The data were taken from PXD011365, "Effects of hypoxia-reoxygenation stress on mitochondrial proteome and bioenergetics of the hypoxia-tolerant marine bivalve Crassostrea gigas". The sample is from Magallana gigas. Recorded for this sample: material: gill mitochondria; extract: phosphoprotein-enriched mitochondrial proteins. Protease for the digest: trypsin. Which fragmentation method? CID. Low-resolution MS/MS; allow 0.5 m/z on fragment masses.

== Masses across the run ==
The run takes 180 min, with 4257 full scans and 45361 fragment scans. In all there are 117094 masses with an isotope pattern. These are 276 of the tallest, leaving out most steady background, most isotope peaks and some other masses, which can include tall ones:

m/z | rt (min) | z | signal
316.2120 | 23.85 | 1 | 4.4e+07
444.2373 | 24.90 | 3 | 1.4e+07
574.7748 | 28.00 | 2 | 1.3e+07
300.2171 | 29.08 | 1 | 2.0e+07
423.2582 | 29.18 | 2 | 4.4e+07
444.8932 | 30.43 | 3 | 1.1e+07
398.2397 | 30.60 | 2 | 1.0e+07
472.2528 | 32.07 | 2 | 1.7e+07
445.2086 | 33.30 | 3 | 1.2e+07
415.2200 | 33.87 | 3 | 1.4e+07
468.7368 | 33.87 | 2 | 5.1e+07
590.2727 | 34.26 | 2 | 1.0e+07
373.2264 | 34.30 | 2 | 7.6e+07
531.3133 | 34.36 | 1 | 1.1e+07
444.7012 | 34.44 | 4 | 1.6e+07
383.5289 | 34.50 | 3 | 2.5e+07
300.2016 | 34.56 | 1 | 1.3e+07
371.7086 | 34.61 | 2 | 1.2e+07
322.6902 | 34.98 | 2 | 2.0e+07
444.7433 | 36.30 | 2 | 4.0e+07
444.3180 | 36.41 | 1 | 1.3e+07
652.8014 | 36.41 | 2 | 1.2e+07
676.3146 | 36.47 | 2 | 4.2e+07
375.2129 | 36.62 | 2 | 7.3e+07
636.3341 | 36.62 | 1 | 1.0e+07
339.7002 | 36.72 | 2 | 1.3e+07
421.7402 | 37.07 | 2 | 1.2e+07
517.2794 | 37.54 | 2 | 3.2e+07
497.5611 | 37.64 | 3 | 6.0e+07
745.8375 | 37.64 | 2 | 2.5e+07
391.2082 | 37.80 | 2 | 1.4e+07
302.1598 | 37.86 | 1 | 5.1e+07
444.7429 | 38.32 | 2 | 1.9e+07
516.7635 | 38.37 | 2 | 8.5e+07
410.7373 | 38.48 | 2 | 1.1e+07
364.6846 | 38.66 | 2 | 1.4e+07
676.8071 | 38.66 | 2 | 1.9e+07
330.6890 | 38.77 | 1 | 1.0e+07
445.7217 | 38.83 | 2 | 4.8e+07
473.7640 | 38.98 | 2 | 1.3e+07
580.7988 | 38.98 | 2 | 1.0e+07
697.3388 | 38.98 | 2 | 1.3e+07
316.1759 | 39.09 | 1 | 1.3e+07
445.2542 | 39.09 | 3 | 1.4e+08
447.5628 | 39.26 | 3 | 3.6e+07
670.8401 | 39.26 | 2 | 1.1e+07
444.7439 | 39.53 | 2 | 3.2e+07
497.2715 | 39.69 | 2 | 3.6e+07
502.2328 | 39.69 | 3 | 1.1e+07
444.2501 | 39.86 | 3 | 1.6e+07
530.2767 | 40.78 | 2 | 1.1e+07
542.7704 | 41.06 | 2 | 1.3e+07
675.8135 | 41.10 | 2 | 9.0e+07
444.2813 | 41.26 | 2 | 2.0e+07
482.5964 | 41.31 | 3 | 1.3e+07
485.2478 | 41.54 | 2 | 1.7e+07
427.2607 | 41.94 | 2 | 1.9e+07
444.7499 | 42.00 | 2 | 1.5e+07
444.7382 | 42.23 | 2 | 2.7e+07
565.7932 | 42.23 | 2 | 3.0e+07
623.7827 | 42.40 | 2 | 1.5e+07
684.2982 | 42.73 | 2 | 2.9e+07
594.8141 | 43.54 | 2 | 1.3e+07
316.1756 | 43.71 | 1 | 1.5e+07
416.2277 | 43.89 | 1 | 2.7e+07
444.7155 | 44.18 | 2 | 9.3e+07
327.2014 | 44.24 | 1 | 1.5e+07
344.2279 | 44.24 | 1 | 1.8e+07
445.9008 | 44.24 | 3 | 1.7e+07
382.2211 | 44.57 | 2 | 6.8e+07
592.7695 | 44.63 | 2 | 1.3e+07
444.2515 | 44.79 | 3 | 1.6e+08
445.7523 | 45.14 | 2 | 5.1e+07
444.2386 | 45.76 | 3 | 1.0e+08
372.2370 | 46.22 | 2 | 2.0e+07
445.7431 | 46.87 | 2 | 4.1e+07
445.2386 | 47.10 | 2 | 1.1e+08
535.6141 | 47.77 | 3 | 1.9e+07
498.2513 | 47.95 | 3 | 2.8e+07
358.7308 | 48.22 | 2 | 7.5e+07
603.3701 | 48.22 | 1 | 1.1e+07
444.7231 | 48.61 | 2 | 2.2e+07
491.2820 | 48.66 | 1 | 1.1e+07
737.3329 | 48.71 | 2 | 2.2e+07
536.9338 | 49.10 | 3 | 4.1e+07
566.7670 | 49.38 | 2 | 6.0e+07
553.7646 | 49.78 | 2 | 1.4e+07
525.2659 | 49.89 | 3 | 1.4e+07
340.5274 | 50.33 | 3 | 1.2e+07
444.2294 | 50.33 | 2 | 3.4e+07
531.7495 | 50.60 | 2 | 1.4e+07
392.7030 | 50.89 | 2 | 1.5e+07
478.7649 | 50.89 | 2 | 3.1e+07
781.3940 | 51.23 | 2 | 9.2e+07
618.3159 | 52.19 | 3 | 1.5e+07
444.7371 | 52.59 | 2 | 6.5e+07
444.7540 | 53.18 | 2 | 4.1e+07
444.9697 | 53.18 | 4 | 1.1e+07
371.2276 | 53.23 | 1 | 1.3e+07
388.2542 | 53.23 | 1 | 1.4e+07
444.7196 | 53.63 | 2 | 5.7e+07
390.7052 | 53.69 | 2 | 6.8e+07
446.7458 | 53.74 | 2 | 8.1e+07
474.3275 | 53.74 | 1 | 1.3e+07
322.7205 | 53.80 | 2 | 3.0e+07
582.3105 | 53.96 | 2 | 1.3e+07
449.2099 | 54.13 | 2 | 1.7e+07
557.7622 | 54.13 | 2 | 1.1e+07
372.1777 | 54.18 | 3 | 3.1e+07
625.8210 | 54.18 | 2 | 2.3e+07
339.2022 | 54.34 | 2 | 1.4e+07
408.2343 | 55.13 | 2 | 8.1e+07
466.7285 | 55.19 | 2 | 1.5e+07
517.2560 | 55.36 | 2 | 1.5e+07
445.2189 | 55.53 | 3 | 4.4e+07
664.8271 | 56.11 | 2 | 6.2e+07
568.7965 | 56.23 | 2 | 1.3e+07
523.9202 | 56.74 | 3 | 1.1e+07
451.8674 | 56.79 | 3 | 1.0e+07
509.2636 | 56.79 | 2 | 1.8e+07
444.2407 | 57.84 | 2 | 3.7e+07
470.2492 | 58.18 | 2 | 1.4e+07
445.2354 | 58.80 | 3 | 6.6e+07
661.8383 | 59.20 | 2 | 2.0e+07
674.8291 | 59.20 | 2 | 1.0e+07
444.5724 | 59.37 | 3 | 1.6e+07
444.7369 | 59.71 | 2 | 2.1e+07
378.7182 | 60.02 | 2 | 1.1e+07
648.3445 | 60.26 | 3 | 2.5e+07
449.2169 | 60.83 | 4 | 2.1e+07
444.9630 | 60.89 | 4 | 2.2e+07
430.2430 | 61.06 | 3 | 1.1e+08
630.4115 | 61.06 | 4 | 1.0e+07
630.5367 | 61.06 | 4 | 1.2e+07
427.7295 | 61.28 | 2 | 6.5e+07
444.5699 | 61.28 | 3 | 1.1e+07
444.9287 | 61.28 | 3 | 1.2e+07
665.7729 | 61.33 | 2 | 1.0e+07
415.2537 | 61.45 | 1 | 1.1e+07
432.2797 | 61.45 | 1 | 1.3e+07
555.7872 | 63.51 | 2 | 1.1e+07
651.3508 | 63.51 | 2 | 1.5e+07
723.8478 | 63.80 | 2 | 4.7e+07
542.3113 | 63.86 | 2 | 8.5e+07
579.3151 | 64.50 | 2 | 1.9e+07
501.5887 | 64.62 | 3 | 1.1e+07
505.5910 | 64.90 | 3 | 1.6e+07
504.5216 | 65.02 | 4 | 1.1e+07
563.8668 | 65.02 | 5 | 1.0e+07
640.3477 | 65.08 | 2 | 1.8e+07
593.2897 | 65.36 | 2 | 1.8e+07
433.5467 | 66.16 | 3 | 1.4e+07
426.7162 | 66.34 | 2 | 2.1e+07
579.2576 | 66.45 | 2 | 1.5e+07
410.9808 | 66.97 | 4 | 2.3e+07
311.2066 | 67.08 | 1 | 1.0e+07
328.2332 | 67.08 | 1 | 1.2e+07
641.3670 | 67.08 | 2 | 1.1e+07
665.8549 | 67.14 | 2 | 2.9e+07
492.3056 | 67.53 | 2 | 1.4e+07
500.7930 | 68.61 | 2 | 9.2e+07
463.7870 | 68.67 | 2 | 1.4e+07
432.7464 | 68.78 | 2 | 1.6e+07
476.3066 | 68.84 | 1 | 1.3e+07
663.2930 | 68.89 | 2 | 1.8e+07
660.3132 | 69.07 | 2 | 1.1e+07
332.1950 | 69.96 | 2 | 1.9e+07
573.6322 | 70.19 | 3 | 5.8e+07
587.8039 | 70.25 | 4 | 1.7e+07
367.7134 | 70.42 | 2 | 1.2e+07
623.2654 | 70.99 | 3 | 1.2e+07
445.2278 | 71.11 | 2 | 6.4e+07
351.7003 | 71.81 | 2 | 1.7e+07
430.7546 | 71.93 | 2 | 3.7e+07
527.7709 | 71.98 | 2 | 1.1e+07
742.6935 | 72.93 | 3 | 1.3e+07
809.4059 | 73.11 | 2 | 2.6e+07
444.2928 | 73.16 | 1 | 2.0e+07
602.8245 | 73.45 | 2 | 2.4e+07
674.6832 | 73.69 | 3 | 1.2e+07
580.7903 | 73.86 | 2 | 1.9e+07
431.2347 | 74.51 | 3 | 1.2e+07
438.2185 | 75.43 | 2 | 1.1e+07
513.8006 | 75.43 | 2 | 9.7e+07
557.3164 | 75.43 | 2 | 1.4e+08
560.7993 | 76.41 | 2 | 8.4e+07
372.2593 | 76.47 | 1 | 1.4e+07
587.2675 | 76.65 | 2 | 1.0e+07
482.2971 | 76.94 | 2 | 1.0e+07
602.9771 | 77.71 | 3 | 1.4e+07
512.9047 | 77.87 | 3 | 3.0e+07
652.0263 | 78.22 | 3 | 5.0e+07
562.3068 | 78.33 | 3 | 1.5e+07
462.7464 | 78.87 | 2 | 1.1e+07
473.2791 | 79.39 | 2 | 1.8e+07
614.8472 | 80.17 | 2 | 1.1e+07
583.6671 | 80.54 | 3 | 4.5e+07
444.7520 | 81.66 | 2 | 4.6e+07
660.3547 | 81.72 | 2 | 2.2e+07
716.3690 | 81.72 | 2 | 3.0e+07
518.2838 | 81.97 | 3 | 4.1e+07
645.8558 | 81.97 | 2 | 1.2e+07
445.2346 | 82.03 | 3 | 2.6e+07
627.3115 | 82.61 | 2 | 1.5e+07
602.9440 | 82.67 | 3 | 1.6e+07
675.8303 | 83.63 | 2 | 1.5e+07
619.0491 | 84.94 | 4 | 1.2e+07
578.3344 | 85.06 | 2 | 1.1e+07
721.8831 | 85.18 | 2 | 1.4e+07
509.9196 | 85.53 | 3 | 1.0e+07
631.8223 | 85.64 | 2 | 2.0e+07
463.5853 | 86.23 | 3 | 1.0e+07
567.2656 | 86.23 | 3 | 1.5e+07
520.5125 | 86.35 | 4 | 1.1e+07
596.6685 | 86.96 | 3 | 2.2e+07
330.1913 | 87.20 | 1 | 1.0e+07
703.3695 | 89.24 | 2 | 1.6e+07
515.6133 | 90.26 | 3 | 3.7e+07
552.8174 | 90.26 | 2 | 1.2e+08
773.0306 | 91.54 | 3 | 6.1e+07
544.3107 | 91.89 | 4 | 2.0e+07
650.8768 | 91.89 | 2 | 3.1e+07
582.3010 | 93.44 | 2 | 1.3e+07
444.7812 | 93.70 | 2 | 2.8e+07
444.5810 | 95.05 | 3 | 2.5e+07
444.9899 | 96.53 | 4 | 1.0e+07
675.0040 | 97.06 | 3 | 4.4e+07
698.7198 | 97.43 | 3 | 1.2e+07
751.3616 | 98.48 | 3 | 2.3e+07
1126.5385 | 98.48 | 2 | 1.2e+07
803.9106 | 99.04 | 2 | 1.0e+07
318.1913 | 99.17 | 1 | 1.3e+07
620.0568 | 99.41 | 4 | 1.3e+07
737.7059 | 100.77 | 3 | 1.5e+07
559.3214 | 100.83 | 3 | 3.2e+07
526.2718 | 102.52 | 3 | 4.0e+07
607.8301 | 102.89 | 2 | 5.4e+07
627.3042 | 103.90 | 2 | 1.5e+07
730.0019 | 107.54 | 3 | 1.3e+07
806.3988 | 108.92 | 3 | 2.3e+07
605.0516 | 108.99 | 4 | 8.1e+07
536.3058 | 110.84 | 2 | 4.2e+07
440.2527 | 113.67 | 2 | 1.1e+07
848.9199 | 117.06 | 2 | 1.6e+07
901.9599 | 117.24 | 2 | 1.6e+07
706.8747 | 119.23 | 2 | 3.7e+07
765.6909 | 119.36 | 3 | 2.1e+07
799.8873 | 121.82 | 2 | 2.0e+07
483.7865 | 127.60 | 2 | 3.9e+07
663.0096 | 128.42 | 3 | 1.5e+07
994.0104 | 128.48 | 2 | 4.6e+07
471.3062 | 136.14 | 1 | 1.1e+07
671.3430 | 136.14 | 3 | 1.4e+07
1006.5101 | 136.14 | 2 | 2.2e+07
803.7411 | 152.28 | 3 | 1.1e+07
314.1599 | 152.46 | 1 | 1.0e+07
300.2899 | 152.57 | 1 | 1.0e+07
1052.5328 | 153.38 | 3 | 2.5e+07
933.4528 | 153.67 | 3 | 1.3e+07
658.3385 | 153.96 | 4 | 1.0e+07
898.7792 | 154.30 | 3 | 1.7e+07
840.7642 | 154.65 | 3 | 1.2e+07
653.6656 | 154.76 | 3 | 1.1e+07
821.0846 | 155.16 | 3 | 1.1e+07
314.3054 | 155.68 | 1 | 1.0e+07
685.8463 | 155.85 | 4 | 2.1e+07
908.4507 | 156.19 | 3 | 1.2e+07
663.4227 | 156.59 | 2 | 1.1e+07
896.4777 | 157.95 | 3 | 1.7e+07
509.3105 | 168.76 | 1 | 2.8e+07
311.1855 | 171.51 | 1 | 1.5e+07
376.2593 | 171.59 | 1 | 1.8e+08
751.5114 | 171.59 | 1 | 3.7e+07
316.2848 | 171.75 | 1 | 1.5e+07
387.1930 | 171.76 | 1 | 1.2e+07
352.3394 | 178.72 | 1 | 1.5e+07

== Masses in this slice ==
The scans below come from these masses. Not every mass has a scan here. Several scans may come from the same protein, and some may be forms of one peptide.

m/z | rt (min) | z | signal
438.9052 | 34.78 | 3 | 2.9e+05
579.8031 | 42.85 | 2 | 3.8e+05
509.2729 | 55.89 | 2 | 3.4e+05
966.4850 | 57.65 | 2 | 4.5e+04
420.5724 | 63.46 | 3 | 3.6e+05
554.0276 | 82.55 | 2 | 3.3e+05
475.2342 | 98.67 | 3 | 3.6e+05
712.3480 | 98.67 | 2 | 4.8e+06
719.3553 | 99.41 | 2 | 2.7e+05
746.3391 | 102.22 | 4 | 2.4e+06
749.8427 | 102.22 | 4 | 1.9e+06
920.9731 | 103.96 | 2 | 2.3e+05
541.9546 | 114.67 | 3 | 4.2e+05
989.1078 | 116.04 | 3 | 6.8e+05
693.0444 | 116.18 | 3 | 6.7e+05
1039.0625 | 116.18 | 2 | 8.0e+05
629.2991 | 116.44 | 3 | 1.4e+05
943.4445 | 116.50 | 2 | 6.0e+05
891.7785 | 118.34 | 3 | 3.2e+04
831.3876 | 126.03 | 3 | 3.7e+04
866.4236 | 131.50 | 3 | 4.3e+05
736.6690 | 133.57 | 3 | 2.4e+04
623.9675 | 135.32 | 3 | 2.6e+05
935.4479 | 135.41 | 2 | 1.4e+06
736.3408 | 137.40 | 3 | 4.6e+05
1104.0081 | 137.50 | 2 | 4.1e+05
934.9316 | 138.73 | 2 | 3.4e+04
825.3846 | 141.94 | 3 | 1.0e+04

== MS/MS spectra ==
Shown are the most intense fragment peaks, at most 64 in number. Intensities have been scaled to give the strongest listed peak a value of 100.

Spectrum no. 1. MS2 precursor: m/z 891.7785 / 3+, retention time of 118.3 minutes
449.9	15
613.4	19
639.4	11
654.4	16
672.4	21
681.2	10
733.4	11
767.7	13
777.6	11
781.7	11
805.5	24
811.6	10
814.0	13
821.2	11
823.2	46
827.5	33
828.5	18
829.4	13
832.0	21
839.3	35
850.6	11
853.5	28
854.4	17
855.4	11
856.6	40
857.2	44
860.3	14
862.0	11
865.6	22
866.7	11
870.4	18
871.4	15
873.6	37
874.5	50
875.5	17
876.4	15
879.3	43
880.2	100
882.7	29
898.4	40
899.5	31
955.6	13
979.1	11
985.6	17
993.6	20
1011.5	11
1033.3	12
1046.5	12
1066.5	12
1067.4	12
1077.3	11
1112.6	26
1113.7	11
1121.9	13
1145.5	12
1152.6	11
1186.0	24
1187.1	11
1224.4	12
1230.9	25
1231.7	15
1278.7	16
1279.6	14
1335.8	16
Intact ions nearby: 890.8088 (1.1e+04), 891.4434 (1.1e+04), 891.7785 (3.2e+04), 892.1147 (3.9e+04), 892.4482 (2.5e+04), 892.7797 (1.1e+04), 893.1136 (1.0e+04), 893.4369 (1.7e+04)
Annotated peaks: 823.2 is b15-H2O++; 857.2 is y16++; 898.4 is y8; 1112.6 is y10; 832.0 is b15++; 672.4 is y6; 993.6 is y9-H2O; 654.4 is y6-H2O; 449.9 is y8++; 1113.7 is y10 M+1; 781.7 is b14++; 1011.5 is y9; 681.2 is b12++
Putative peptide: MDDVMIKQEGVDSLTIPELQAANR
Assignment confidence: 0.85
Lower-ranked matches: none of these, probability 0.15

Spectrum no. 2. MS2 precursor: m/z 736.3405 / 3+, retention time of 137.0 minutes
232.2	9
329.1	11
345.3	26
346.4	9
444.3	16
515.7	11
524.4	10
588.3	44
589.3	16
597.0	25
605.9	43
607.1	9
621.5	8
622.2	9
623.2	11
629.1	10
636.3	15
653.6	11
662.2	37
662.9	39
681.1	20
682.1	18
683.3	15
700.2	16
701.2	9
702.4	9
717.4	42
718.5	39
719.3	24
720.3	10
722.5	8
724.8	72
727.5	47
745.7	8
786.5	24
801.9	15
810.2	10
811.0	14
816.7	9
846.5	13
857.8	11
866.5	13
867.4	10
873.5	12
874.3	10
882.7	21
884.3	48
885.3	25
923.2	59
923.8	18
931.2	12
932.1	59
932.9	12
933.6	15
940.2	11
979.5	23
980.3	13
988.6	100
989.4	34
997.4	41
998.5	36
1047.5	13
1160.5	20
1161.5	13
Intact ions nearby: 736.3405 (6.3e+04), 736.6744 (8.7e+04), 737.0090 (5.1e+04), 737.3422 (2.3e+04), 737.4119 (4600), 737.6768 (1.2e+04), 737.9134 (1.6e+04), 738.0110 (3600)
Annotated peaks: 988.6 is b17++; 923.2 is b16-H2O++; 932.1 is b16++; 884.3 is b7; 588.3 is y6; 605.9 is y11++; 717.4 is y7; 997.4 is b8 or y17++; 662.2 is y12++; 345.3 is y3; 597.0 is y11-H2O++; 885.3 is b7 M+1; 786.5 is y14++; 979.5 is b17-H2O++ or b8-H2O; 882.7 is b15++; 1160.5 is b9; 444.3 is y4; 589.3 is y6 M+1; 636.3 is b5; 933.6 is y9; 846.5 is y8; 866.5 is y15++; 1161.5 is b9 M+1; 1047.5 is y10; 873.5 is b15-H2O++; 940.2 is y16++; 329.1 is b3; 524.4 is y10++; 232.2 is y2
Putative peptide: VNDFC[Carbamidomethyl]TFLYNSEEGSVLGR
Assignment confidence: 0.99

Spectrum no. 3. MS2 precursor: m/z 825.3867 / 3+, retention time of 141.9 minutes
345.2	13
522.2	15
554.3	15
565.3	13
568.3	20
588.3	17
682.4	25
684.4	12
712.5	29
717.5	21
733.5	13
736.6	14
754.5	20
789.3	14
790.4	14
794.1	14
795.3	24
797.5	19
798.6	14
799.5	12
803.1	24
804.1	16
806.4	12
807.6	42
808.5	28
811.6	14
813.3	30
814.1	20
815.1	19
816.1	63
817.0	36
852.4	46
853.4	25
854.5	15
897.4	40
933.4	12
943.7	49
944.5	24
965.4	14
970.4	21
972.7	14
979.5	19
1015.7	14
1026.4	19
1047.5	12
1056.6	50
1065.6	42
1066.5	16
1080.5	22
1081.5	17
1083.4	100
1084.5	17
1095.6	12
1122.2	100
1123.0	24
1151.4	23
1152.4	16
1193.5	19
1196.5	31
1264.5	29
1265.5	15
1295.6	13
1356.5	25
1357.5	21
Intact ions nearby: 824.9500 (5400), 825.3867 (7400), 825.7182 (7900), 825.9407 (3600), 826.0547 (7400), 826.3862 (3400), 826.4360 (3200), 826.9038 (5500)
Against scan 2, this peptide measures about 267.14 Da heavier. Recurring here: that scan's y3, y6, y7, y9 and y10. Moved by the same mass, divided by the ion's charge: that scan's b7 to 1151.4 (b9 here), b16++ to 1065.6 (b18++ here), b17++ to 1122.2 (b19++ here).
Annotated peaks: 1122.2 is b19++; 1056.6 is b18-H2O++; 943.7 is b15++; 1065.6 is b18++; 1264.5 is b10; 1151.4 is b9; 717.5 is y7; 588.3 is y6; 1152.4 is b9 M+1; 1265.5 is b10 M+1; 972.7 is b16++; 345.2 is y3; 933.4 is y9; 1047.5 is y10
Putative peptide: [Gln->pyro-Glu]-QRVNDFC[Carbamidomethyl]TFLYNSEEGSVLGR
Assignment confidence: 0.99

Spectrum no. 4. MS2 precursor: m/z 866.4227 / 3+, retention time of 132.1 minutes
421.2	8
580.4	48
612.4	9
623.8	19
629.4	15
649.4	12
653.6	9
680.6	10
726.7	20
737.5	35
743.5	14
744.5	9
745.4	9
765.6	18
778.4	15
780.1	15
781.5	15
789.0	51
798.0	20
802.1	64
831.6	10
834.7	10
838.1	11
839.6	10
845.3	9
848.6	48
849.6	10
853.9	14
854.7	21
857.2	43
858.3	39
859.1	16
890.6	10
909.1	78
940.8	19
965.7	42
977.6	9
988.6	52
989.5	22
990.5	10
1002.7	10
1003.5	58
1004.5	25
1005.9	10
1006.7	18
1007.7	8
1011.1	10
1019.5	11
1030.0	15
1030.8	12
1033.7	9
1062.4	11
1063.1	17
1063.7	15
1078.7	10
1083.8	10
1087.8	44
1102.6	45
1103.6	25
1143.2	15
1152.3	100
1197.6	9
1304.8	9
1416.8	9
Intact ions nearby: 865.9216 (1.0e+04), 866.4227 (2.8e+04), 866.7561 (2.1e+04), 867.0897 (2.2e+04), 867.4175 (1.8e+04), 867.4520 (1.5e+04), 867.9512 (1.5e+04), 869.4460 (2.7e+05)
Annotated peaks: 1152.3 is y19++; 909.1 is y15++; 802.1 is y13++; 1003.5 is y8; 789.0 is b13-H2O++; 580.4 is y9++; 1087.8 is y18++; 965.7 is y16++; 737.5 is y12++; 1004.5 is y8 M+1; 798.0 is b13++; 623.8 is y10++; 778.4 is y6; 781.5 is b6; 1030.0 is y17++; 680.6 is y11++
Putative peptide: FFEDELTLENLSRPQLQAMC[Carbamidomethyl]R
Assignment confidence: 0.99

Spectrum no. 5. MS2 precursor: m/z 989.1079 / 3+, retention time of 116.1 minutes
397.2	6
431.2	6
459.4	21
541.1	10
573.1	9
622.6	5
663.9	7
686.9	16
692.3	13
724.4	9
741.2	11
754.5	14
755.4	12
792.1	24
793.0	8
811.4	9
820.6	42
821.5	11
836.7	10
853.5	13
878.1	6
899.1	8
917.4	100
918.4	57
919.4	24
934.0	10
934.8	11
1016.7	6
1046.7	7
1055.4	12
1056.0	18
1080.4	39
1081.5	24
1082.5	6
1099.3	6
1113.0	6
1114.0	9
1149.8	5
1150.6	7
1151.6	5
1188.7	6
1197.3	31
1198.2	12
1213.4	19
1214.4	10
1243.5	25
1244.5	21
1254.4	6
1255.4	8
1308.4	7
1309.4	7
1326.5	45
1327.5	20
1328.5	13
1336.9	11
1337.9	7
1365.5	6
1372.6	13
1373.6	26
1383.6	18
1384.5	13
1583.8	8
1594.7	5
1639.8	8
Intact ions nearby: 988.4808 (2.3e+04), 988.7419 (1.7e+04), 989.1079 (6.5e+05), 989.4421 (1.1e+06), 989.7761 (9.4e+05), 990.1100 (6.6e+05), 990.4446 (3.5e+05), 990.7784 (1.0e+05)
Annotated peaks: 917.4 is y8; 918.4 is y8 M+1; 1326.5 is b12; 820.6 is y14++; 1080.4 is y9; 1197.3 is y21++; 1243.5 is y10; 792.1 is y13++; 1081.5 is y9 M+1; 1244.5 is y10 M+1; 459.4 is y8++; 1327.5 is b12 M+1; 1213.4 is b11; 1383.6 is b13; 686.9 is y11++; 1372.6 is y11; 692.3 is y6; 1384.5 is b13 M+1; 1055.4 is y18++; 1336.9 is b24++; 741.2 is b7; 836.7 is y22+++; 934.0 is y16++; 1214.4 is b11 M+1; 811.4 is y14-H2O++; 573.1 is b5; 1639.8 is y14; 1308.4 is b12-H2O; 1046.7 is y18-H2O++; 663.9 is b12++; 1254.4 is y22++; 431.2 is y3; 1099.3 is b10; 1365.5 is b13-H2O; 1113.0 is y19++
Putative peptide: C[Pyro-carbamidomethyl]EGENPADKDNIGPIEYYPQGGFHFK
Assignment confidence: 0.70
Lower-ranked matches: none of these, probability 0.30

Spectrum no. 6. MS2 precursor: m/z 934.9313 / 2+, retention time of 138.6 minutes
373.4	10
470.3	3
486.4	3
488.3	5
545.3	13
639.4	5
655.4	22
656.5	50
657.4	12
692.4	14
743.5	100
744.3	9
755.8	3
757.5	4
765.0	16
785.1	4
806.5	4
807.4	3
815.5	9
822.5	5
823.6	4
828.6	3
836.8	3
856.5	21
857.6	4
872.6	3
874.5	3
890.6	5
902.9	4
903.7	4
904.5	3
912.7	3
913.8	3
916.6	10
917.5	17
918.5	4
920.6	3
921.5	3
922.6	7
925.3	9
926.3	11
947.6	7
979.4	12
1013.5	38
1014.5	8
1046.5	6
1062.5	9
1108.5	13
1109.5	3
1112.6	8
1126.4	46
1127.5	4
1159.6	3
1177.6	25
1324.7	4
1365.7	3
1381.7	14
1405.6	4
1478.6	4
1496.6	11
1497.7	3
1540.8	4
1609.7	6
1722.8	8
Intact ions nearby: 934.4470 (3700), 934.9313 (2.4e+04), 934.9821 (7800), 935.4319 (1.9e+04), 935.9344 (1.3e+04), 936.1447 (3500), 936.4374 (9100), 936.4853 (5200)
Annotated peaks: 743.5 is y6; 1126.4 is b10; 1177.6 is y10; 765.0 is y13++; 1381.7 is y12; 692.4 is b6; 1108.5 is b10-H2O; 545.3 is b5; 979.4 is b9; 926.3 is prec-H2O++; 1496.6 is b13; 373.4 is y3; 1062.5 is y9; 815.5 is y14++; 1722.8 is b15; 947.6 is y8; 1609.7 is b14; 890.6 is y7; 488.3 is b4; 1324.7 is y11; 1127.5 is b10 M+1; 1478.6 is b13-H2O; 470.3 is b4-H2O; 1497.7 is b13 M+1; 1159.6 is y10-H2O; 807.4 is b7; 904.5 is b8-H2O; 1365.7 is b12-H2O; 486.4 is y4
Putative peptide: [Gln->pyro-Glu]-QQTFGFDDGM[Oxidation]PC[Carbamidomethyl]ILLK
Assignment confidence: 0.99

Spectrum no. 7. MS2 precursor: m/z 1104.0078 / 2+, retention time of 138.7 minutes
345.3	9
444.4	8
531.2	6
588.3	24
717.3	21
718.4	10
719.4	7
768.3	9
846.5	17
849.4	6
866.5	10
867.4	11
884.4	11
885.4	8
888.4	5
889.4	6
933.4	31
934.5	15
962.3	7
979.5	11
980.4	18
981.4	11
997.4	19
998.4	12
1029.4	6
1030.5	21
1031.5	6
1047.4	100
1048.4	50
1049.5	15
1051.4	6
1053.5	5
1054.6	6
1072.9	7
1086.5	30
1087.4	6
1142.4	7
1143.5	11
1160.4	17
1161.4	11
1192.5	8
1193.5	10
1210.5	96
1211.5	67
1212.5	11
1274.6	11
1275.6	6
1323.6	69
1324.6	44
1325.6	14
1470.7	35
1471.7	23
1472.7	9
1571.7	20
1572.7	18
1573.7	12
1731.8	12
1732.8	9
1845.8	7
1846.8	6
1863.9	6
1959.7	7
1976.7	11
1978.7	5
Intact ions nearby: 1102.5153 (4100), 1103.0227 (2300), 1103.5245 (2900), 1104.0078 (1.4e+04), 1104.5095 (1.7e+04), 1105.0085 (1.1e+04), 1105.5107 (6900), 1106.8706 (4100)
Same neutral mass as scan 2, in a different charge state, but 2 min later. Recurring here: that scan's y3, y4, y6, y7, y8, y9, y10 and y15++.
Annotated peaks: 1047.4 is y10; 1210.5 is y11; 1323.6 is y12; 1211.5 is y11 M+1; 1048.4 is y10 M+1; 1324.6 is y12 M+1; 1470.7 is y13; 933.4 is y9; 588.3 is y6; 1471.7 is y13 M+1; 1030.5 is y10-NH3; 717.3 is y7; 1571.7 is y14; 997.4 is b8; 980.4 is b8-NH3; 1572.7 is y14 M+1; 1160.4 is b9; 846.5 is y8; 934.5 is y9 M+1; 998.4 is b8 M+1; 1731.8 is y15; 981.4 is b8-NH3 M+1; 1274.6 is b10; 1976.7 is y17-NH3; 1161.4 is b9 M+1; 979.5 is b8-H2O; 884.4 is b7; 867.4 is b7-NH3; 1143.5 is b9-NH3; 866.5 is y15++; 1193.5 is y11-NH3; 718.4 is y7 M+1; 345.3 is y3; 1732.8 is y15 M+1; 444.4 is y4; 885.4 is b7 M+1; 1192.5 is y11-H2O; 1845.8 is b16-NH3; 1142.4 is b9-H2O; 1031.5 is y10-NH3 M+1; 531.2 is y5; 1054.6 is y18++; 1029.4 is y10-H2O; 1846.8 is b16-NH3 M+1; 1275.6 is b10 M+1
Putative peptide: VNDFC[Carbamidomethyl]TFLYNSEEGSVLGR
Assignment confidence: 0.99

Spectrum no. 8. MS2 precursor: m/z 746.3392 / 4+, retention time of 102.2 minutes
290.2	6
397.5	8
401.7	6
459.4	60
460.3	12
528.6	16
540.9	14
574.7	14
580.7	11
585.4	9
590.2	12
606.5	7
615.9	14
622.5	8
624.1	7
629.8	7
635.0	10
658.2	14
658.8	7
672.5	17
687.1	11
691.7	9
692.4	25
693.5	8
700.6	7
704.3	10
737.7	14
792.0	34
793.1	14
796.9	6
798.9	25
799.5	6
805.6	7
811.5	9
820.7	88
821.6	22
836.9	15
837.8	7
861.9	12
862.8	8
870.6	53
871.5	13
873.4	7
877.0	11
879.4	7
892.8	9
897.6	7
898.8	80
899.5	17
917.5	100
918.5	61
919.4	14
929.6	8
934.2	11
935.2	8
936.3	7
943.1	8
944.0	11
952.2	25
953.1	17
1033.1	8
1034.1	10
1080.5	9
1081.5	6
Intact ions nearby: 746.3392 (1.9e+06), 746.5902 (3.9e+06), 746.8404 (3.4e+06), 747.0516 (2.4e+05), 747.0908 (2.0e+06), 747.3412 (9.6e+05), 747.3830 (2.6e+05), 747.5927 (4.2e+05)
Annotated peaks: 917.5 is y8; 820.7 is y14++; 898.8 is y24+++; 918.5 is y8 M+1; 459.4 is y8++; 870.6 is b16++; 792.0 is y13++; 952.2 is b17++; 692.4 is y6; 672.5 is b12++; 899.5 is y8-H2O; 528.6 is y13+++; 615.9 is b11++; 540.9 is y9++; 590.2 is b5; 687.1 is y11++ or b6; 877.0 is y15++; 934.2 is y16++; 704.3 is y18+++; 1080.5 is y9; 943.1 is b17-H2O++; 693.5 is y6 M+1; 622.5 is y10++; 873.4 is b8; 796.9 is b15-H2O++; 290.2 is b2; 1081.5 is y9 M+1
Putative peptide: C[Carbamidomethyl]EGENPADKDNIGPIEYYPQGGFHFK
Assignment confidence: 0.99

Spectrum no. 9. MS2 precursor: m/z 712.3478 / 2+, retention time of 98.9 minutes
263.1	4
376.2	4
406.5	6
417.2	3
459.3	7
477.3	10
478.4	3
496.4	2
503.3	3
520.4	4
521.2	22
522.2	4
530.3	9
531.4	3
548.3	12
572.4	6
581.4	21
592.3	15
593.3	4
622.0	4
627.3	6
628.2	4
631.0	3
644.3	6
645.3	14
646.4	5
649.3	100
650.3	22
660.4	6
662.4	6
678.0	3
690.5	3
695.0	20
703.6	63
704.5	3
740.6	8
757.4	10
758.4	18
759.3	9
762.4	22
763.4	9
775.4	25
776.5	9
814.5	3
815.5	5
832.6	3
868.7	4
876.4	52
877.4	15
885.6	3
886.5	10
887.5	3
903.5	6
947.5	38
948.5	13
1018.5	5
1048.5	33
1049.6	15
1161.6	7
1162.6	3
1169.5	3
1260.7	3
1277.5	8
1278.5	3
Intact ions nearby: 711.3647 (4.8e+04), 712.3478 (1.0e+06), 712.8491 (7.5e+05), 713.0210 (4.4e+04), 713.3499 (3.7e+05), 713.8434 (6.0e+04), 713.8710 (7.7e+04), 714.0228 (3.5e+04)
Annotated peaks: 649.3 is y6; 703.6 is prec-H2O++; 876.4 is y8; 947.5 is y9; 1048.5 is y10; 775.4 is b7; 762.4 is y7; 521.2 is y4; 650.3 is y6 M+1; 581.4 is y11++; 758.4 is b7-NH3; 1049.6 is y10 M+1; 877.4 is y8 M+1; 592.3 is y5; 645.3 is b6-NH3; 948.5 is y9 M+1; 548.3 is b5; 757.4 is b7-H2O; 477.3 is b4; 886.5 is b9-NH3; 776.5 is b7 M+1; 530.3 is b5-H2O; 763.4 is y7 M+1; 759.3 is b7-NH3 M+1; 1277.5 is b12; 459.3 is b4-H2O; 1161.6 is y11; 644.3 is b6-H2O; 662.4 is b6; 903.5 is b9; 646.4 is b6-NH3 M+1; 1018.5 is b10; 815.5 is b8-NH3; 263.1 is b2; 376.2 is b3; 593.3 is y5 M+1; 520.4 is a5; 522.2 is y4 M+1; 887.5 is b9-NH3 M+1; 1278.5 is b12 M+1; 531.4 is b5-H2O M+1; 1162.6 is y11 M+1; 885.6 is b9-H2O; 503.3 is y4-H2O; 1260.7 is b12-NH3; 478.4 is b4 M+1; 814.5 is b8-H2O
Putative peptide: FDLTANLGADC[Carbamidomethyl]VK
Assignment confidence: 0.99

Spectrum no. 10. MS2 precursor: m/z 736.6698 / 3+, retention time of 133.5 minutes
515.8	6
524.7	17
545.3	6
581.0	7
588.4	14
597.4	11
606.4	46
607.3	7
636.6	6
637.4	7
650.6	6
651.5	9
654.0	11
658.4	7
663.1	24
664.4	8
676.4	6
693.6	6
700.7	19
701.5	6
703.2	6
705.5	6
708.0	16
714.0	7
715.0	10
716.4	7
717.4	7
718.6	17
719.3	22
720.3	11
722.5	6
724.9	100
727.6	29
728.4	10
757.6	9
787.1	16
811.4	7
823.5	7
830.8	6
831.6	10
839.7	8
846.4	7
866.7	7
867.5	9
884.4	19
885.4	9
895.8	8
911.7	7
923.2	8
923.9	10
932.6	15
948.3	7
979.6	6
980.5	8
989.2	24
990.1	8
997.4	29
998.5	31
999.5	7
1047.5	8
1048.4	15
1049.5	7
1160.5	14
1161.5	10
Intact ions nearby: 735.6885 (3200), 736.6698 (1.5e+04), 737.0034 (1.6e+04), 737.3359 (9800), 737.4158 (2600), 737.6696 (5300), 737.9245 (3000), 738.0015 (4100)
Relative to scan 7, the neutral mass is about 0.99 Da heavier. The peaks in common include that scan's b7, b8, b9, y6, y7 and y8.
Annotated peaks: 606.4 is y11++; 997.4 is b8; 989.2 is b17++ or y17-H2O++; 663.1 is y12++; 884.4 is b7; 524.7 is y10++; 787.1 is y14++; 1048.4 is y10; 932.6 is b16++; 1160.5 is b9; 588.4 is y6; 1161.5 is b9 M+1; 885.4 is b7 M+1; 717.4 is y7; 1049.5 is y10 M+1; 846.4 is y8
Putative peptide: VNDFC[Carbamidomethyl]TFLYN[Deamidated]SEEGSVLGR
Assignment confidence: 0.80
Lower-ranked matches: none of these, probability 0.20

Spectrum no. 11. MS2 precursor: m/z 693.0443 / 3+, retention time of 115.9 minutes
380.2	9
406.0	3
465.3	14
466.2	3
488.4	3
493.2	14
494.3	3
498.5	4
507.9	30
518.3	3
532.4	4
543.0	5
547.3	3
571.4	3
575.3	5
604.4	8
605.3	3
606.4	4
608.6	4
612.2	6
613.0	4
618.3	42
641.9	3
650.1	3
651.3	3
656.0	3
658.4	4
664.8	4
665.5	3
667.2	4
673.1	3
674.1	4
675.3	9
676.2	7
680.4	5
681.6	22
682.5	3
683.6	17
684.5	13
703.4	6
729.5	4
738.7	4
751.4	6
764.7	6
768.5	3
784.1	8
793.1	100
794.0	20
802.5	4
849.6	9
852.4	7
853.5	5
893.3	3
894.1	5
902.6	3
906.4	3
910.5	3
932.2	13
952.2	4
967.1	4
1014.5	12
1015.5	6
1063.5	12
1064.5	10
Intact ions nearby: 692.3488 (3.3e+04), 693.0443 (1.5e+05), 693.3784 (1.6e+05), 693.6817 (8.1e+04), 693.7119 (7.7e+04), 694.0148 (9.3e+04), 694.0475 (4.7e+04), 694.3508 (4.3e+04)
Annotated peaks: 793.1 is y14++; 618.3 is y17+++; 507.9 is y9++; 465.3 is a5; 493.2 is b5; 1063.5 is b10; 1014.5 is y9; 1064.5 is b10 M+1; 380.2 is b4; 849.6 is y15++; 784.1 is y14-H2O++; 703.4 is y6; 1015.5 is y9 M+1; 575.3 is y5; 802.5 is y7; 494.3 is b5 M+1; 488.4 is y4
Putative peptide: [Gln->pyro-Glu]-QNPGIGFRPIPDVQSTLVR
Assignment confidence: 0.99

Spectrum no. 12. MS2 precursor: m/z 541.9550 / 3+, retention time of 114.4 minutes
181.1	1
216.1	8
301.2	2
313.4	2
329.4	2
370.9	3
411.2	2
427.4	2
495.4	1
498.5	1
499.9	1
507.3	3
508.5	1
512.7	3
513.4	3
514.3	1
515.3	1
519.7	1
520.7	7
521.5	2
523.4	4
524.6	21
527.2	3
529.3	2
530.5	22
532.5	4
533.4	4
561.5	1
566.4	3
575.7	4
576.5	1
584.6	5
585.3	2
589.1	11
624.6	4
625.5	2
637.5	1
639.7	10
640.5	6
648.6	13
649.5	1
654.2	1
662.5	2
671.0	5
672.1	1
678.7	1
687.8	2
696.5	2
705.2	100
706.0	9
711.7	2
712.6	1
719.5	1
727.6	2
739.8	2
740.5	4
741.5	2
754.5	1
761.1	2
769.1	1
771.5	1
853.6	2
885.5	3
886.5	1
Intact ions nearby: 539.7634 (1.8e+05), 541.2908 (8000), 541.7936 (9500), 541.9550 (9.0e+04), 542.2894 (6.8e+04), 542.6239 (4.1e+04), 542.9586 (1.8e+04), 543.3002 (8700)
Annotated peaks: 705.2 is y11++; 648.6 is y10++; 639.7 is y10-H2O++; 216.1 is b2; 520.7 is y8++; 584.6 is y9++; 740.5 is y6; 370.9 is y6++; 427.4 is y7++; 329.4 is b3; 741.5 is y6 M+1
Putative peptide: SQLQQWLDLHLDK
Assignment confidence: 0.99

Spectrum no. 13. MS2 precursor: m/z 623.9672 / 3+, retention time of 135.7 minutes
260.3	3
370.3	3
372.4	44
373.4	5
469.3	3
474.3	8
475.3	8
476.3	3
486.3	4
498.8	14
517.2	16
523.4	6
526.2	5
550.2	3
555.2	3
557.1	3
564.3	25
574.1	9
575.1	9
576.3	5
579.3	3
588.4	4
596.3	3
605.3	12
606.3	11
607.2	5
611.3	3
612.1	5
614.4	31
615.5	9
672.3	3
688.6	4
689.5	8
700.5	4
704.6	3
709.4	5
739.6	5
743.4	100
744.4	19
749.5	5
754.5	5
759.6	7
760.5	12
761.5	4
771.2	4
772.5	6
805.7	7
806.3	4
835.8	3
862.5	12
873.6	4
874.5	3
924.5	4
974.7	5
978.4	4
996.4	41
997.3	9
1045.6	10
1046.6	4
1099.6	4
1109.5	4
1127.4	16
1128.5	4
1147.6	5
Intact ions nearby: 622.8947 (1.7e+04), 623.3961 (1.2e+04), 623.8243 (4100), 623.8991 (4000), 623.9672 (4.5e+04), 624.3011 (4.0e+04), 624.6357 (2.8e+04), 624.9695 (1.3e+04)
Annotated peaks: 743.4 is y6; 372.4 is y6++; 996.4 is b9; 564.3 is b10++; 744.4 is y6 M+1; 1127.4 is b10; 498.8 is b9++; 862.5 is b15++ or y15-H2O++; 997.3 is b9 M+1; 749.5 is b13++; 709.4 is b6; 486.3 is y4; 978.4 is b9-H2O; 1128.5 is b10 M+1; 469.3 is y4-NH3; 260.3 is y2
Putative peptide: QQTFGFDDGMPC[Carbamidomethyl]ILLK
Assignment confidence: 0.90

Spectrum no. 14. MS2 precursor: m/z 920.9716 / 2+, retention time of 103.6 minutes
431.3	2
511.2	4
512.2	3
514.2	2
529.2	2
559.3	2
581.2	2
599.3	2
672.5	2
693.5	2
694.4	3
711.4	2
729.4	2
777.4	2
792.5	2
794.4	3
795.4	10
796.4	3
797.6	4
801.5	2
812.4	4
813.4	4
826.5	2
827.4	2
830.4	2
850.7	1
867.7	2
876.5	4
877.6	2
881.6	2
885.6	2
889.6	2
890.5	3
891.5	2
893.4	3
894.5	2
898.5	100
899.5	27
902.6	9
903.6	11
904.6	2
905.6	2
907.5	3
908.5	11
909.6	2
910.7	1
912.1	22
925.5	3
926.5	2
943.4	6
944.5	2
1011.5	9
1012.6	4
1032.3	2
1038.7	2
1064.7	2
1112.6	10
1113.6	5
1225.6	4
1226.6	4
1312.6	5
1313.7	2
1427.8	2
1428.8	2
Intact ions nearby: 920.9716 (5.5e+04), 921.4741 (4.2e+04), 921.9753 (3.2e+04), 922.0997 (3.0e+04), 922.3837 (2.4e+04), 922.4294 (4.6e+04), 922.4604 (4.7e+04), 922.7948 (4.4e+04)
Against scan 1, this peptide measures about 832.39 Da lighter. Recurring here: that scan's y8, y9 and y10.
Annotated peaks: 898.5 is y8; 899.5 is y8 M+1; 912.1 is prec-H2O++; 1112.6 is y10; 1011.5 is y9; 943.4 is b9; 1113.6 is y10 M+1; 1312.6 is y12; 812.4 is b8-H2O; 1225.6 is y11; 511.2 is b5-H2O; 925.5 is b9-H2O; 599.3 is b6-NH3; 944.5 is b9 M+1; 1313.7 is y12 M+1; 1427.8 is y13; 729.4 is b7; 830.4 is b8; 559.3 is y5; 529.2 is b5; 1428.8 is y13 M+1
Putative peptide: QEGVDSLTIPELQAANR
Assignment confidence: 0.99

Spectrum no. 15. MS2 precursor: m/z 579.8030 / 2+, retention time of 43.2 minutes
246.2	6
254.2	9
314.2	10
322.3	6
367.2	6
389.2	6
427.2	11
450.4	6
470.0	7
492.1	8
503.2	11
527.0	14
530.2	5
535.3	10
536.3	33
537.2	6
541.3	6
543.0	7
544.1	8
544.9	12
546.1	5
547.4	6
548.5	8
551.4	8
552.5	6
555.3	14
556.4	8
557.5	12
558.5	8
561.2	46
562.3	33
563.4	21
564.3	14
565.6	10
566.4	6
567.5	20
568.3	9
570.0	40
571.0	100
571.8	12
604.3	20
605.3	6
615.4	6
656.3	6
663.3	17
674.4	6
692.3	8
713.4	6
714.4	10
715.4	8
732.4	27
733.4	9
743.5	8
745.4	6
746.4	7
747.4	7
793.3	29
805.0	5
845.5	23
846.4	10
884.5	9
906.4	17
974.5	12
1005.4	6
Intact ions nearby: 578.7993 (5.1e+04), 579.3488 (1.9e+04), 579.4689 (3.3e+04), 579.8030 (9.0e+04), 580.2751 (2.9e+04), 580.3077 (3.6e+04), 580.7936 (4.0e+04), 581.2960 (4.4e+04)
Annotated peaks: 571.0 is prec-H2O++; 536.3 is y9++; 732.4 is y6; 845.5 is y7; 604.3 is y5; 555.3 is b5; 974.5 is y8; 503.2 is y4; 427.2 is b4; 846.4 is y7 M+1; 314.2 is b3; 733.4 is y6 M+1; 605.3 is y5 M+1; 656.3 is b6; 389.2 is y3
Putative peptide: SPELQTNLEK
Assignment confidence: 0.99

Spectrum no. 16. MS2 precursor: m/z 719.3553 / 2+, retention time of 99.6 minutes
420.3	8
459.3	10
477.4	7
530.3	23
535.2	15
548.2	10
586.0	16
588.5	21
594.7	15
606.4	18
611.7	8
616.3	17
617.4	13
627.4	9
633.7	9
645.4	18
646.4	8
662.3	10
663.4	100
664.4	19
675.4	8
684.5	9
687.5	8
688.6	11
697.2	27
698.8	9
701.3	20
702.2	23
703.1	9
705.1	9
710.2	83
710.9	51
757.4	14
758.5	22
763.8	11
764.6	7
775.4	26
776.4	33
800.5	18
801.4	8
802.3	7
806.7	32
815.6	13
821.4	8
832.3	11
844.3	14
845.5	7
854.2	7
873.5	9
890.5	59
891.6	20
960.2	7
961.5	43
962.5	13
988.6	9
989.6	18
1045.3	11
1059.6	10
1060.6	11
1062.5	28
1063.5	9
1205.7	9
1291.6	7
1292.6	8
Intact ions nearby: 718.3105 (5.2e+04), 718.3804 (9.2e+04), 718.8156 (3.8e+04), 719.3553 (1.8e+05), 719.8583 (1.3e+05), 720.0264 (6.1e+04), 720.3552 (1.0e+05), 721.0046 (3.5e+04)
Compared with scan 9, this peptide measures about 14.02 Da heavier. Recurring here: scan 9's b4, b5, b6 and b7. Shifted by that mass: scan 9's b12 to 1291.6, y4 to 535.2, y5 to 606.4, y6 to 663.4, y7 to 776.4.
Annotated peaks: 663.4 is y6; 710.2 is prec-H2O++; 890.5 is y8; 961.5 is y9; 776.4 is y7; 1062.5 is y10; 775.4 is b7; 530.3 is b5-H2O; 758.5 is y7-H2O or b7-NH3; 891.6 is y8 M+1; 664.4 is y6 M+1; 606.4 is y5; 645.4 is b6-NH3 or y6-H2O; 535.2 is y4; 757.4 is b7-H2O; 962.5 is y9 M+1; 832.3 is b8; 459.3 is b4-H2O; 662.3 is b6; 548.2 is b5; 873.5 is y8-NH3; 1063.5 is y10 M+1; 420.3 is y3; 1291.6 is b12; 477.4 is b4
Putative peptide: FDLTANLGADC[Propionamide]VK
Assignment confidence: 0.75
Lower-ranked matches: none of these, probability 0.25

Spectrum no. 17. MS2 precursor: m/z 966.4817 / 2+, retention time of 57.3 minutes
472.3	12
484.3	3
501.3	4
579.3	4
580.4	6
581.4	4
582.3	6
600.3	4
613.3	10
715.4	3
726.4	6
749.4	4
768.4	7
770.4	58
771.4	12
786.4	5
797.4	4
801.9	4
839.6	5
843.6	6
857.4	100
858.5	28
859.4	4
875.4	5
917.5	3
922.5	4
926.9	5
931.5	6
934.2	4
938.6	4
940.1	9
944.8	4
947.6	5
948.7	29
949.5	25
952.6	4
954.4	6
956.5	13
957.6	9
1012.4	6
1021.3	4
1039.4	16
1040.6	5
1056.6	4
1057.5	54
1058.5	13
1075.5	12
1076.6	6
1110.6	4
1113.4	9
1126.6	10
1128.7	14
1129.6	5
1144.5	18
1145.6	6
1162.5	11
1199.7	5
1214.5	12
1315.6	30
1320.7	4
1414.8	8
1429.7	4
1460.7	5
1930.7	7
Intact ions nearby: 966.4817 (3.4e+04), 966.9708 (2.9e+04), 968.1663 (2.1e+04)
Annotated peaks: 857.4 is y8; 770.4 is y7; 1057.5 is y10; 858.5 is y8 M+1; 1144.5 is b13-H2O; 1039.4 is y10-H2O; 1128.7 is y11; 1058.5 is y10 M+1; 956.5 is y9; 1075.5 is b12; 771.4 is y7 M+1; 472.3 is y4; 1162.5 is b13; 1145.6 is b13-H2O M+1; 1076.6 is b12 M+1; 786.4 is b9-H2O; 1199.7 is y12; 875.4 is b10; 1460.7 is b16; 1129.6 is y11 M+1; 600.3 is y12++; 1429.7 is y14; 1110.6 is y11-H2O; 938.6 is y9-H2O
Putative peptide: SASTGVETAATVSPSNPSLR
Assignment confidence: 0.90

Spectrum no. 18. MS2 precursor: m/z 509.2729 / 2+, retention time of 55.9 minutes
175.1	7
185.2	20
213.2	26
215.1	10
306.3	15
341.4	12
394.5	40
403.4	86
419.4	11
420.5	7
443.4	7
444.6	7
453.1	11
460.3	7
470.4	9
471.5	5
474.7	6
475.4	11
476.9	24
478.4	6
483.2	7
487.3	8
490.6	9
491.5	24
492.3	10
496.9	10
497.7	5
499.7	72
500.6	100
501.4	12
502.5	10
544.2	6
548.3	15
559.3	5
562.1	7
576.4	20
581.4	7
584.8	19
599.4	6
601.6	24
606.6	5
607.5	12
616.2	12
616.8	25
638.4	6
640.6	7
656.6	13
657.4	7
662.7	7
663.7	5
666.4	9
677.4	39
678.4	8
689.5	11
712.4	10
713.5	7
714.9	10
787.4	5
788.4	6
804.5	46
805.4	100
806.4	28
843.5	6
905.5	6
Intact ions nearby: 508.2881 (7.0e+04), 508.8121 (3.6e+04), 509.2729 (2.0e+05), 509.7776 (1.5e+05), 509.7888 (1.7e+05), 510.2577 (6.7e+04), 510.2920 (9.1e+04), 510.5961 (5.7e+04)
Annotated peaks: 805.4 is y6; 500.6 is prec-H2O++; 403.4 is y6++; 394.5 is y6-H2O++; 677.4 is y5; 806.4 is y6 M+1; 213.2 is b2; 185.2 is a2; 306.3 is y2; 548.3 is y4; 341.4 is b3; 453.1 is y7++; 419.4 is y3; 712.4 is b6; 470.4 is b4; 678.4 is y5 M+1; 175.1 is y1; 581.4 is b5-H2O; 843.5 is b7; 788.4 is y6-NH3; 599.4 is b5; 787.4 is y6-H2O
Putative peptide: LVQEELMR
Assignment confidence: 0.99

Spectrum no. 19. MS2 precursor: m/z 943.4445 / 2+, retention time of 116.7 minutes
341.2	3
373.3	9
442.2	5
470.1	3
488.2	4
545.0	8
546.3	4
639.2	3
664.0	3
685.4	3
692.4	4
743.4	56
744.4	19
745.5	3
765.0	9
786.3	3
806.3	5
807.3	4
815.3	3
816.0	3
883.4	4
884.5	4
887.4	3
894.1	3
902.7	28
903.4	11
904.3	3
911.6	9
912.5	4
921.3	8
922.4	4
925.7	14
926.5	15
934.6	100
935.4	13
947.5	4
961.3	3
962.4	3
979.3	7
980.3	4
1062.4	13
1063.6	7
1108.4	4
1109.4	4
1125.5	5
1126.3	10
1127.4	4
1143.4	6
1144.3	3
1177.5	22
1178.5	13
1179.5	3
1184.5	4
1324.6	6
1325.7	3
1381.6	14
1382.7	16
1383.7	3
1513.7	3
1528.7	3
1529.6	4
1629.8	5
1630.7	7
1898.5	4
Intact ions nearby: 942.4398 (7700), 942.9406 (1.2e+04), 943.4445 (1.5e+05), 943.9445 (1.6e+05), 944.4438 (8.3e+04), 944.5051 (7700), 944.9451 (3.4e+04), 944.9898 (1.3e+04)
Against scan 6, the neutral mass is about 17.03 Da heavier. Recurring here: scan 6's y6, y8, y9, y10, y11, y12, y13++ and y14++. Shifted by that mass: scan 6's b10 to 1143.4, b13 to 1513.7.
Annotated peaks: 934.6 is prec-H2O++; 743.4 is y6; 1177.5 is y10; 744.4 is y6 M+1; 1381.6 is y12; 1062.4 is y9; 1178.5 is y10 M+1; 1126.3 is b10-NH3; 765.0 is y13++; 373.3 is y3; 921.3 is b8-H2O; 979.3 is b9-NH3; 1063.6 is y9 M+1; 1324.6 is y11; 1143.4 is b10; 806.3 is b7-H2O; 1125.5 is b10-H2O; 1629.8 is y14; 1127.4 is b10-NH3 M+1; 488.2 is b4-NH3; 692.4 is b6-NH3; 980.3 is b9-NH3 M+1; 947.5 is y8; 815.3 is y14++; 1325.7 is y11 M+1; 1513.7 is b13; 1528.7 is y13; 1144.3 is b10 M+1; 341.2 is b3-NH3
Putative peptide: QQTFGFDDGM[Oxidation]PC[Carbamidomethyl]ILLK
Assignment confidence: 0.99

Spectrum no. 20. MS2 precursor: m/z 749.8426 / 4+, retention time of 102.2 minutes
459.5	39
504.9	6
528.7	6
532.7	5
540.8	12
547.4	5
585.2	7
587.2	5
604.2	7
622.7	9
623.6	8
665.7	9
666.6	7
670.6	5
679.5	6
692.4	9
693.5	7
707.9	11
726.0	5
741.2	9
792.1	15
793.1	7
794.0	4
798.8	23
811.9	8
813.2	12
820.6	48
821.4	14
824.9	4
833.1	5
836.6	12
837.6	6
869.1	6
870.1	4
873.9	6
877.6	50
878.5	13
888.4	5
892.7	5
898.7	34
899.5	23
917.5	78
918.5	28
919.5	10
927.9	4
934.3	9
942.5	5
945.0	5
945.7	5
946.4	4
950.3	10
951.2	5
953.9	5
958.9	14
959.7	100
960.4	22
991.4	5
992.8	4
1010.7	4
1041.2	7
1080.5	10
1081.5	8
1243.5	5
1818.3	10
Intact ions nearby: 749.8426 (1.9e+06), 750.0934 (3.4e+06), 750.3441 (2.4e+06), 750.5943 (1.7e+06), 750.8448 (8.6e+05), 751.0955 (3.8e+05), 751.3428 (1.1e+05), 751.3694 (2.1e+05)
Annotated peaks: 917.5 is y8; 877.6 is b16++; 820.6 is y14++ or y7; 459.5 is y8++; 918.5 is y8 M+1; 798.8 is y21+++; 792.1 is y13++; 958.9 is b17++; 836.6 is y22+++; 540.8 is y9++; 813.2 is b15++; 707.9 is b13++; 1080.5 is y9; 950.3 is b17-H2O++ or b17-NH3++; 934.3 is y16++; 692.4 is y6; 622.7 is b11++ or y10++; 1081.5 is y9 M+1; 604.2 is b5; 585.2 is y15+++; 679.5 is b12++; 587.2 is b5-NH3; 547.4 is y14+++; 991.4 is y17++; 1243.5 is y10
Putative peptide: C[Carbamidomethyl]EGE[Methyl]NPADKDNIGPIEYYPQGGFHFK
Assignment confidence: 0.40
Lower-ranked matches: C[Carbamidomethyl]E[Methyl]GENPADKDNIGPIEYYPQGGFHFK, probability 0.40; C[Carbamidomethyl]EGENPAD[Methyl]KDNIGPIEYYPQGGFHFK, probability 0.05; none of these, probability 0.15
These differ only in where the modification sits.

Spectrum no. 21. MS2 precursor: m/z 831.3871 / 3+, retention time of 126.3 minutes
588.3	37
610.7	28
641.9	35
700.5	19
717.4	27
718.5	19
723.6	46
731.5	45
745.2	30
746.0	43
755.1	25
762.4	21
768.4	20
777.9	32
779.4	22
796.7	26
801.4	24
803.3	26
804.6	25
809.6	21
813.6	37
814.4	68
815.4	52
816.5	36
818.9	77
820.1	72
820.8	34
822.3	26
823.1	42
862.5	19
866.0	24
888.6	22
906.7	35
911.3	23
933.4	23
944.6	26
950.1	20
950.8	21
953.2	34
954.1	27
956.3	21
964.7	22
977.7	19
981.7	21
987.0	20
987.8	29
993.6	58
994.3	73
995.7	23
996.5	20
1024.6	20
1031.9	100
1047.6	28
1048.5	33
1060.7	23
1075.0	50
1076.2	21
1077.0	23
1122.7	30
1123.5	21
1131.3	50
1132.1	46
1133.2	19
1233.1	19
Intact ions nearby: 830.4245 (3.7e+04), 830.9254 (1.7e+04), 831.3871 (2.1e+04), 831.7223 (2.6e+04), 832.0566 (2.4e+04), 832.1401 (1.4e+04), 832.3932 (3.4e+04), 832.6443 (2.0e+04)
Compared with scan 3, this peptide measures about 18.00 Da heavier. The peaks in common include scan 3's y6, y7, y9 and y10. Shifted by that mass, divided by the ion's charge: scan 3's b16++ to 981.7, b19++ to 1131.3.
Annotated peaks: 1131.3 is b19++; 723.6 is b11++; 588.3 is y6; 641.9 is b10++; 953.2 is b15++; 1047.6 is y10; 717.4 is y7; 933.4 is y9; 888.6 is b14++; 981.7 is b16++
Putative peptide: QRVN[Deamidated]DFC[Carbamidomethyl]TFLYNSEEGSVLGR
Assignment confidence: 0.50
Lower-ranked matches: Q[Deamidated]RVNDFC[Carbamidomethyl]TFLYNSEEGSVLGR, probability 0.10; none of these, probability 0.40
These differ only in where the modification sits.

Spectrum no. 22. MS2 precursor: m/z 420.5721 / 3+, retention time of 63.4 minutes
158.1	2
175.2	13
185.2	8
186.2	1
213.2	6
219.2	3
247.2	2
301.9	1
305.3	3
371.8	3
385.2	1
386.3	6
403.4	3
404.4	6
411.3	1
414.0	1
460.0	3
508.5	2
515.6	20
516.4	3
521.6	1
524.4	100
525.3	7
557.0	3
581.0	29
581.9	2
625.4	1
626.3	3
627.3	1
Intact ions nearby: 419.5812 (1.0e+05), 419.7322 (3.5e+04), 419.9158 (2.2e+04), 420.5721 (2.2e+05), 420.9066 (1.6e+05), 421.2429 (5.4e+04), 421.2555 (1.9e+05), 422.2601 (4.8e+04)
Annotated peaks: 524.4 is y9++; 581.0 is y10++; 515.6 is y9-H2O++; 185.2 is a2; 213.2 is b2; 460.0 is y8++; 403.4 is y7++; 625.4 is b6
Putative peptide: VIELLGKDNMK
Assignment confidence: 0.99

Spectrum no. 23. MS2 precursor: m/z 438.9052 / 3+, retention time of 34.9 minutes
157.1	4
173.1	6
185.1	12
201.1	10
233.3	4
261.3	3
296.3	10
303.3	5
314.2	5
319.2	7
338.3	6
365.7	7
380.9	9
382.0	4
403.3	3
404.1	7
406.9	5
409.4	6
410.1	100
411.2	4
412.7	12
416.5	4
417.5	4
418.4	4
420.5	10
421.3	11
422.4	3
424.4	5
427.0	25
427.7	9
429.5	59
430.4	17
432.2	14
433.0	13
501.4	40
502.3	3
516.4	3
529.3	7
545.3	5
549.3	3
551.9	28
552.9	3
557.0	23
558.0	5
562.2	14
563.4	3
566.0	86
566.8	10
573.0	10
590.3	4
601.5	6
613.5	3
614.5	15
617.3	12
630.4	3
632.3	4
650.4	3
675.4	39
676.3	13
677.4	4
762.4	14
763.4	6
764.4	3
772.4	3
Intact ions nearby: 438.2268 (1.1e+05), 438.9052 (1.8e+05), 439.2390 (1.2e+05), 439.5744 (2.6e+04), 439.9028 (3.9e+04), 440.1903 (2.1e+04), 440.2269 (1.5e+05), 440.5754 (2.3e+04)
Relative to scan 15, the neutral mass is about 156.10 Da heavier. Recurring here: scan 15's b3 and b4. Shifted by that mass, divided by the ion's charge: that scan's y3 to 545.3 (y4 here), y9++ to 614.5 (y10++ here).
Annotated peaks: 410.1 is y10+++; 566.0 is y9++; 501.4 is y8++; 427.0 is b4; 557.0 is y9-H2O++; 614.5 is y10++; 432.2 is y3; 185.1 is b2; 296.3 is b3-H2O; 380.9 is y6++; 303.3 is y2; 314.2 is b3; 545.3 is y4
Putative peptide: SPELQTNLEKR
Assignment confidence: 0.99

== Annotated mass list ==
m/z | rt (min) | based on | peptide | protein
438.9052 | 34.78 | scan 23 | SPELQTNLEKR | Mitochondrial proton/calcium exchanger protein (A0A8W8IU57)
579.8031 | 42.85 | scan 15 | SPELQTNLEK | Mitochondrial proton/calcium exchanger protein (A0A8W8IU57)
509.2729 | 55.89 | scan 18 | LVQEELMR | Mitochondrial proton/calcium exchanger protein (A0A8W8IU57)
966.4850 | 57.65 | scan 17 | SASTGVETAATVSPSNPSLR | Putative sodium/potassium-transporting ATPase subunit beta-2 (K1R7J6)
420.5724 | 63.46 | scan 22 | VIELLGKDNMK | Mitochondrial proton/calcium exchanger protein (A0A8W8IU57)
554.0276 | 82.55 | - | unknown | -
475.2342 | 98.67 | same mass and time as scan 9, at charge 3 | FDLTANLGADC[Carbamidomethyl]VK | Putative sodium/potassium-transporting ATPase subunit beta-2 (K1R7J6)
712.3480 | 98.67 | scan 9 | FDLTANLGADC[Carbamidomethyl]VK | Putative sodium/potassium-transporting ATPase subunit beta-2 (K1R7J6)
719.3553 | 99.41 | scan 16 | FDLTANLGADC[Propionamide]VK (uncertain) | Putative sodium/potassium-transporting ATPase subunit beta-2 (K1R7J6), if the peptide is right
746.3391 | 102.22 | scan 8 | C[Carbamidomethyl]EGENPADKDNIGPIEYYPQGGFHFK | Putative sodium/potassium-transporting ATPase subunit beta-2 (K1R7J6)
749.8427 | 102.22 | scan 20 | C[Carbamidomethyl]EGE[Methyl]NPADKDNIGPIEYYPQGGFHFK (site uncertain) | Putative sodium/potassium-transporting ATPase subunit beta-2 (K1R7J6)
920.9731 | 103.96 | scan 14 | QEGVDSLTIPELQAANR | Mitochondrial proton/calcium exchanger protein (A0A8W8IU57)
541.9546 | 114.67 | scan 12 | SQLQQWLDLHLDK | Mitochondrial proton/calcium exchanger protein (A0A8W8IU57)
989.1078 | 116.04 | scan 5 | C[Pyro-carbamidomethyl]EGENPADKDNIGPIEYYPQGGFHFK (uncertain) | Putative sodium/potassium-transporting ATPase subunit beta-2 (K1R7J6), if the peptide is right
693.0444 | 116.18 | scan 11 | [Gln->pyro-Glu]-QNPGIGFRPIPDVQSTLVR | Putative sodium/potassium-transporting ATPase subunit beta-2 (K1R7J6)
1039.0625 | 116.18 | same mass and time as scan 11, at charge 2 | [Gln->pyro-Glu]-QNPGIGFRPIPDVQSTLVR | Putative sodium/potassium-transporting ATPase subunit beta-2 (K1R7J6)
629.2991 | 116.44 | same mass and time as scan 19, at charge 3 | QQTFGFDDGM[Oxidation]PC[Carbamidomethyl]ILLK | Putative sodium/potassium-transporting ATPase subunit beta-2 (K1R7J6)
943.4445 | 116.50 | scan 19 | QQTFGFDDGM[Oxidation]PC[Carbamidomethyl]ILLK | Putative sodium/potassium-transporting ATPase subunit beta-2 (K1R7J6)
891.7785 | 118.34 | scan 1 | MDDVMIKQEGVDSLTIPELQAANR | Mitochondrial proton/calcium exchanger protein (A0A8W8IU57)
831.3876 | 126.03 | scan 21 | QRVN[Deamidated]DFC[Carbamidomethyl]TFLYNSEEGSVLGR (uncertain) | Putative sodium/potassium-transporting ATPase subunit beta-2 (K1R7J6), if the peptide is right
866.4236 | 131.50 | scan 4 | FFEDELTLENLSRPQLQAMC[Carbamidomethyl]R | Mitochondrial proton/calcium exchanger protein (A0A8W8IU57)
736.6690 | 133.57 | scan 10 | VNDFC[Carbamidomethyl]TFLYN[Deamidated]SEEGSVLGR (uncertain) | Putative sodium/potassium-transporting ATPase subunit beta-2 (K1R7J6), if the peptide is right
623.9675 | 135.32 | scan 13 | QQTFGFDDGMPC[Carbamidomethyl]ILLK | Putative sodium/potassium-transporting ATPase subunit beta-2 (K1R7J6)
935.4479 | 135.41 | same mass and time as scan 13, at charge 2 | QQTFGFDDGMPC[Carbamidomethyl]ILLK | Putative sodium/potassium-transporting ATPase subunit beta-2 (K1R7J6)
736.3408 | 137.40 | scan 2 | VNDFC[Carbamidomethyl]TFLYNSEEGSVLGR | Putative sodium/potassium-transporting ATPase subunit beta-2 (K1R7J6)
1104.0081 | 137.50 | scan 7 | VNDFC[Carbamidomethyl]TFLYNSEEGSVLGR | Putative sodium/potassium-transporting ATPase subunit beta-2 (K1R7J6)
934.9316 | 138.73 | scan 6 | [Gln->pyro-Glu]-QQTFGFDDGM[Oxidation]PC[Carbamidomethyl]ILLK | Putative sodium/potassium-transporting ATPase subunit beta-2 (K1R7J6)
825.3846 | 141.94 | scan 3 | [Gln->pyro-Glu]-QRVNDFC[Carbamidomethyl]TFLYNSEEGSVLGR | Putative sodium/potassium-transporting ATPase subunit beta-2 (K1R7J6)

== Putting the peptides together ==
- Scans 1, 4, 12, 14, 15, 18, 22 and 23: 8 peptides of Mitochondrial proton/calcium exchanger protein (A0A8W8IU57, Magallana gigas). These scans cover residues 316-336, 362-385, 401-413, 734-744, 803-813 and 825-832 of its 879 residues.
- Scans 2, 3, 6, 7, 8, 9, 11, 13, 17, 19 and 20: 7 peptides of Putative sodium/potassium-transporting ATPase subunit beta-2 (CGI_10028508, K1R7J6, Magallana gigas). These scans cover residues 4-44, 94-112, 169-197 and 231-256 of its 313 residues. Scans 5, 10, 16 and 21 may belong here too.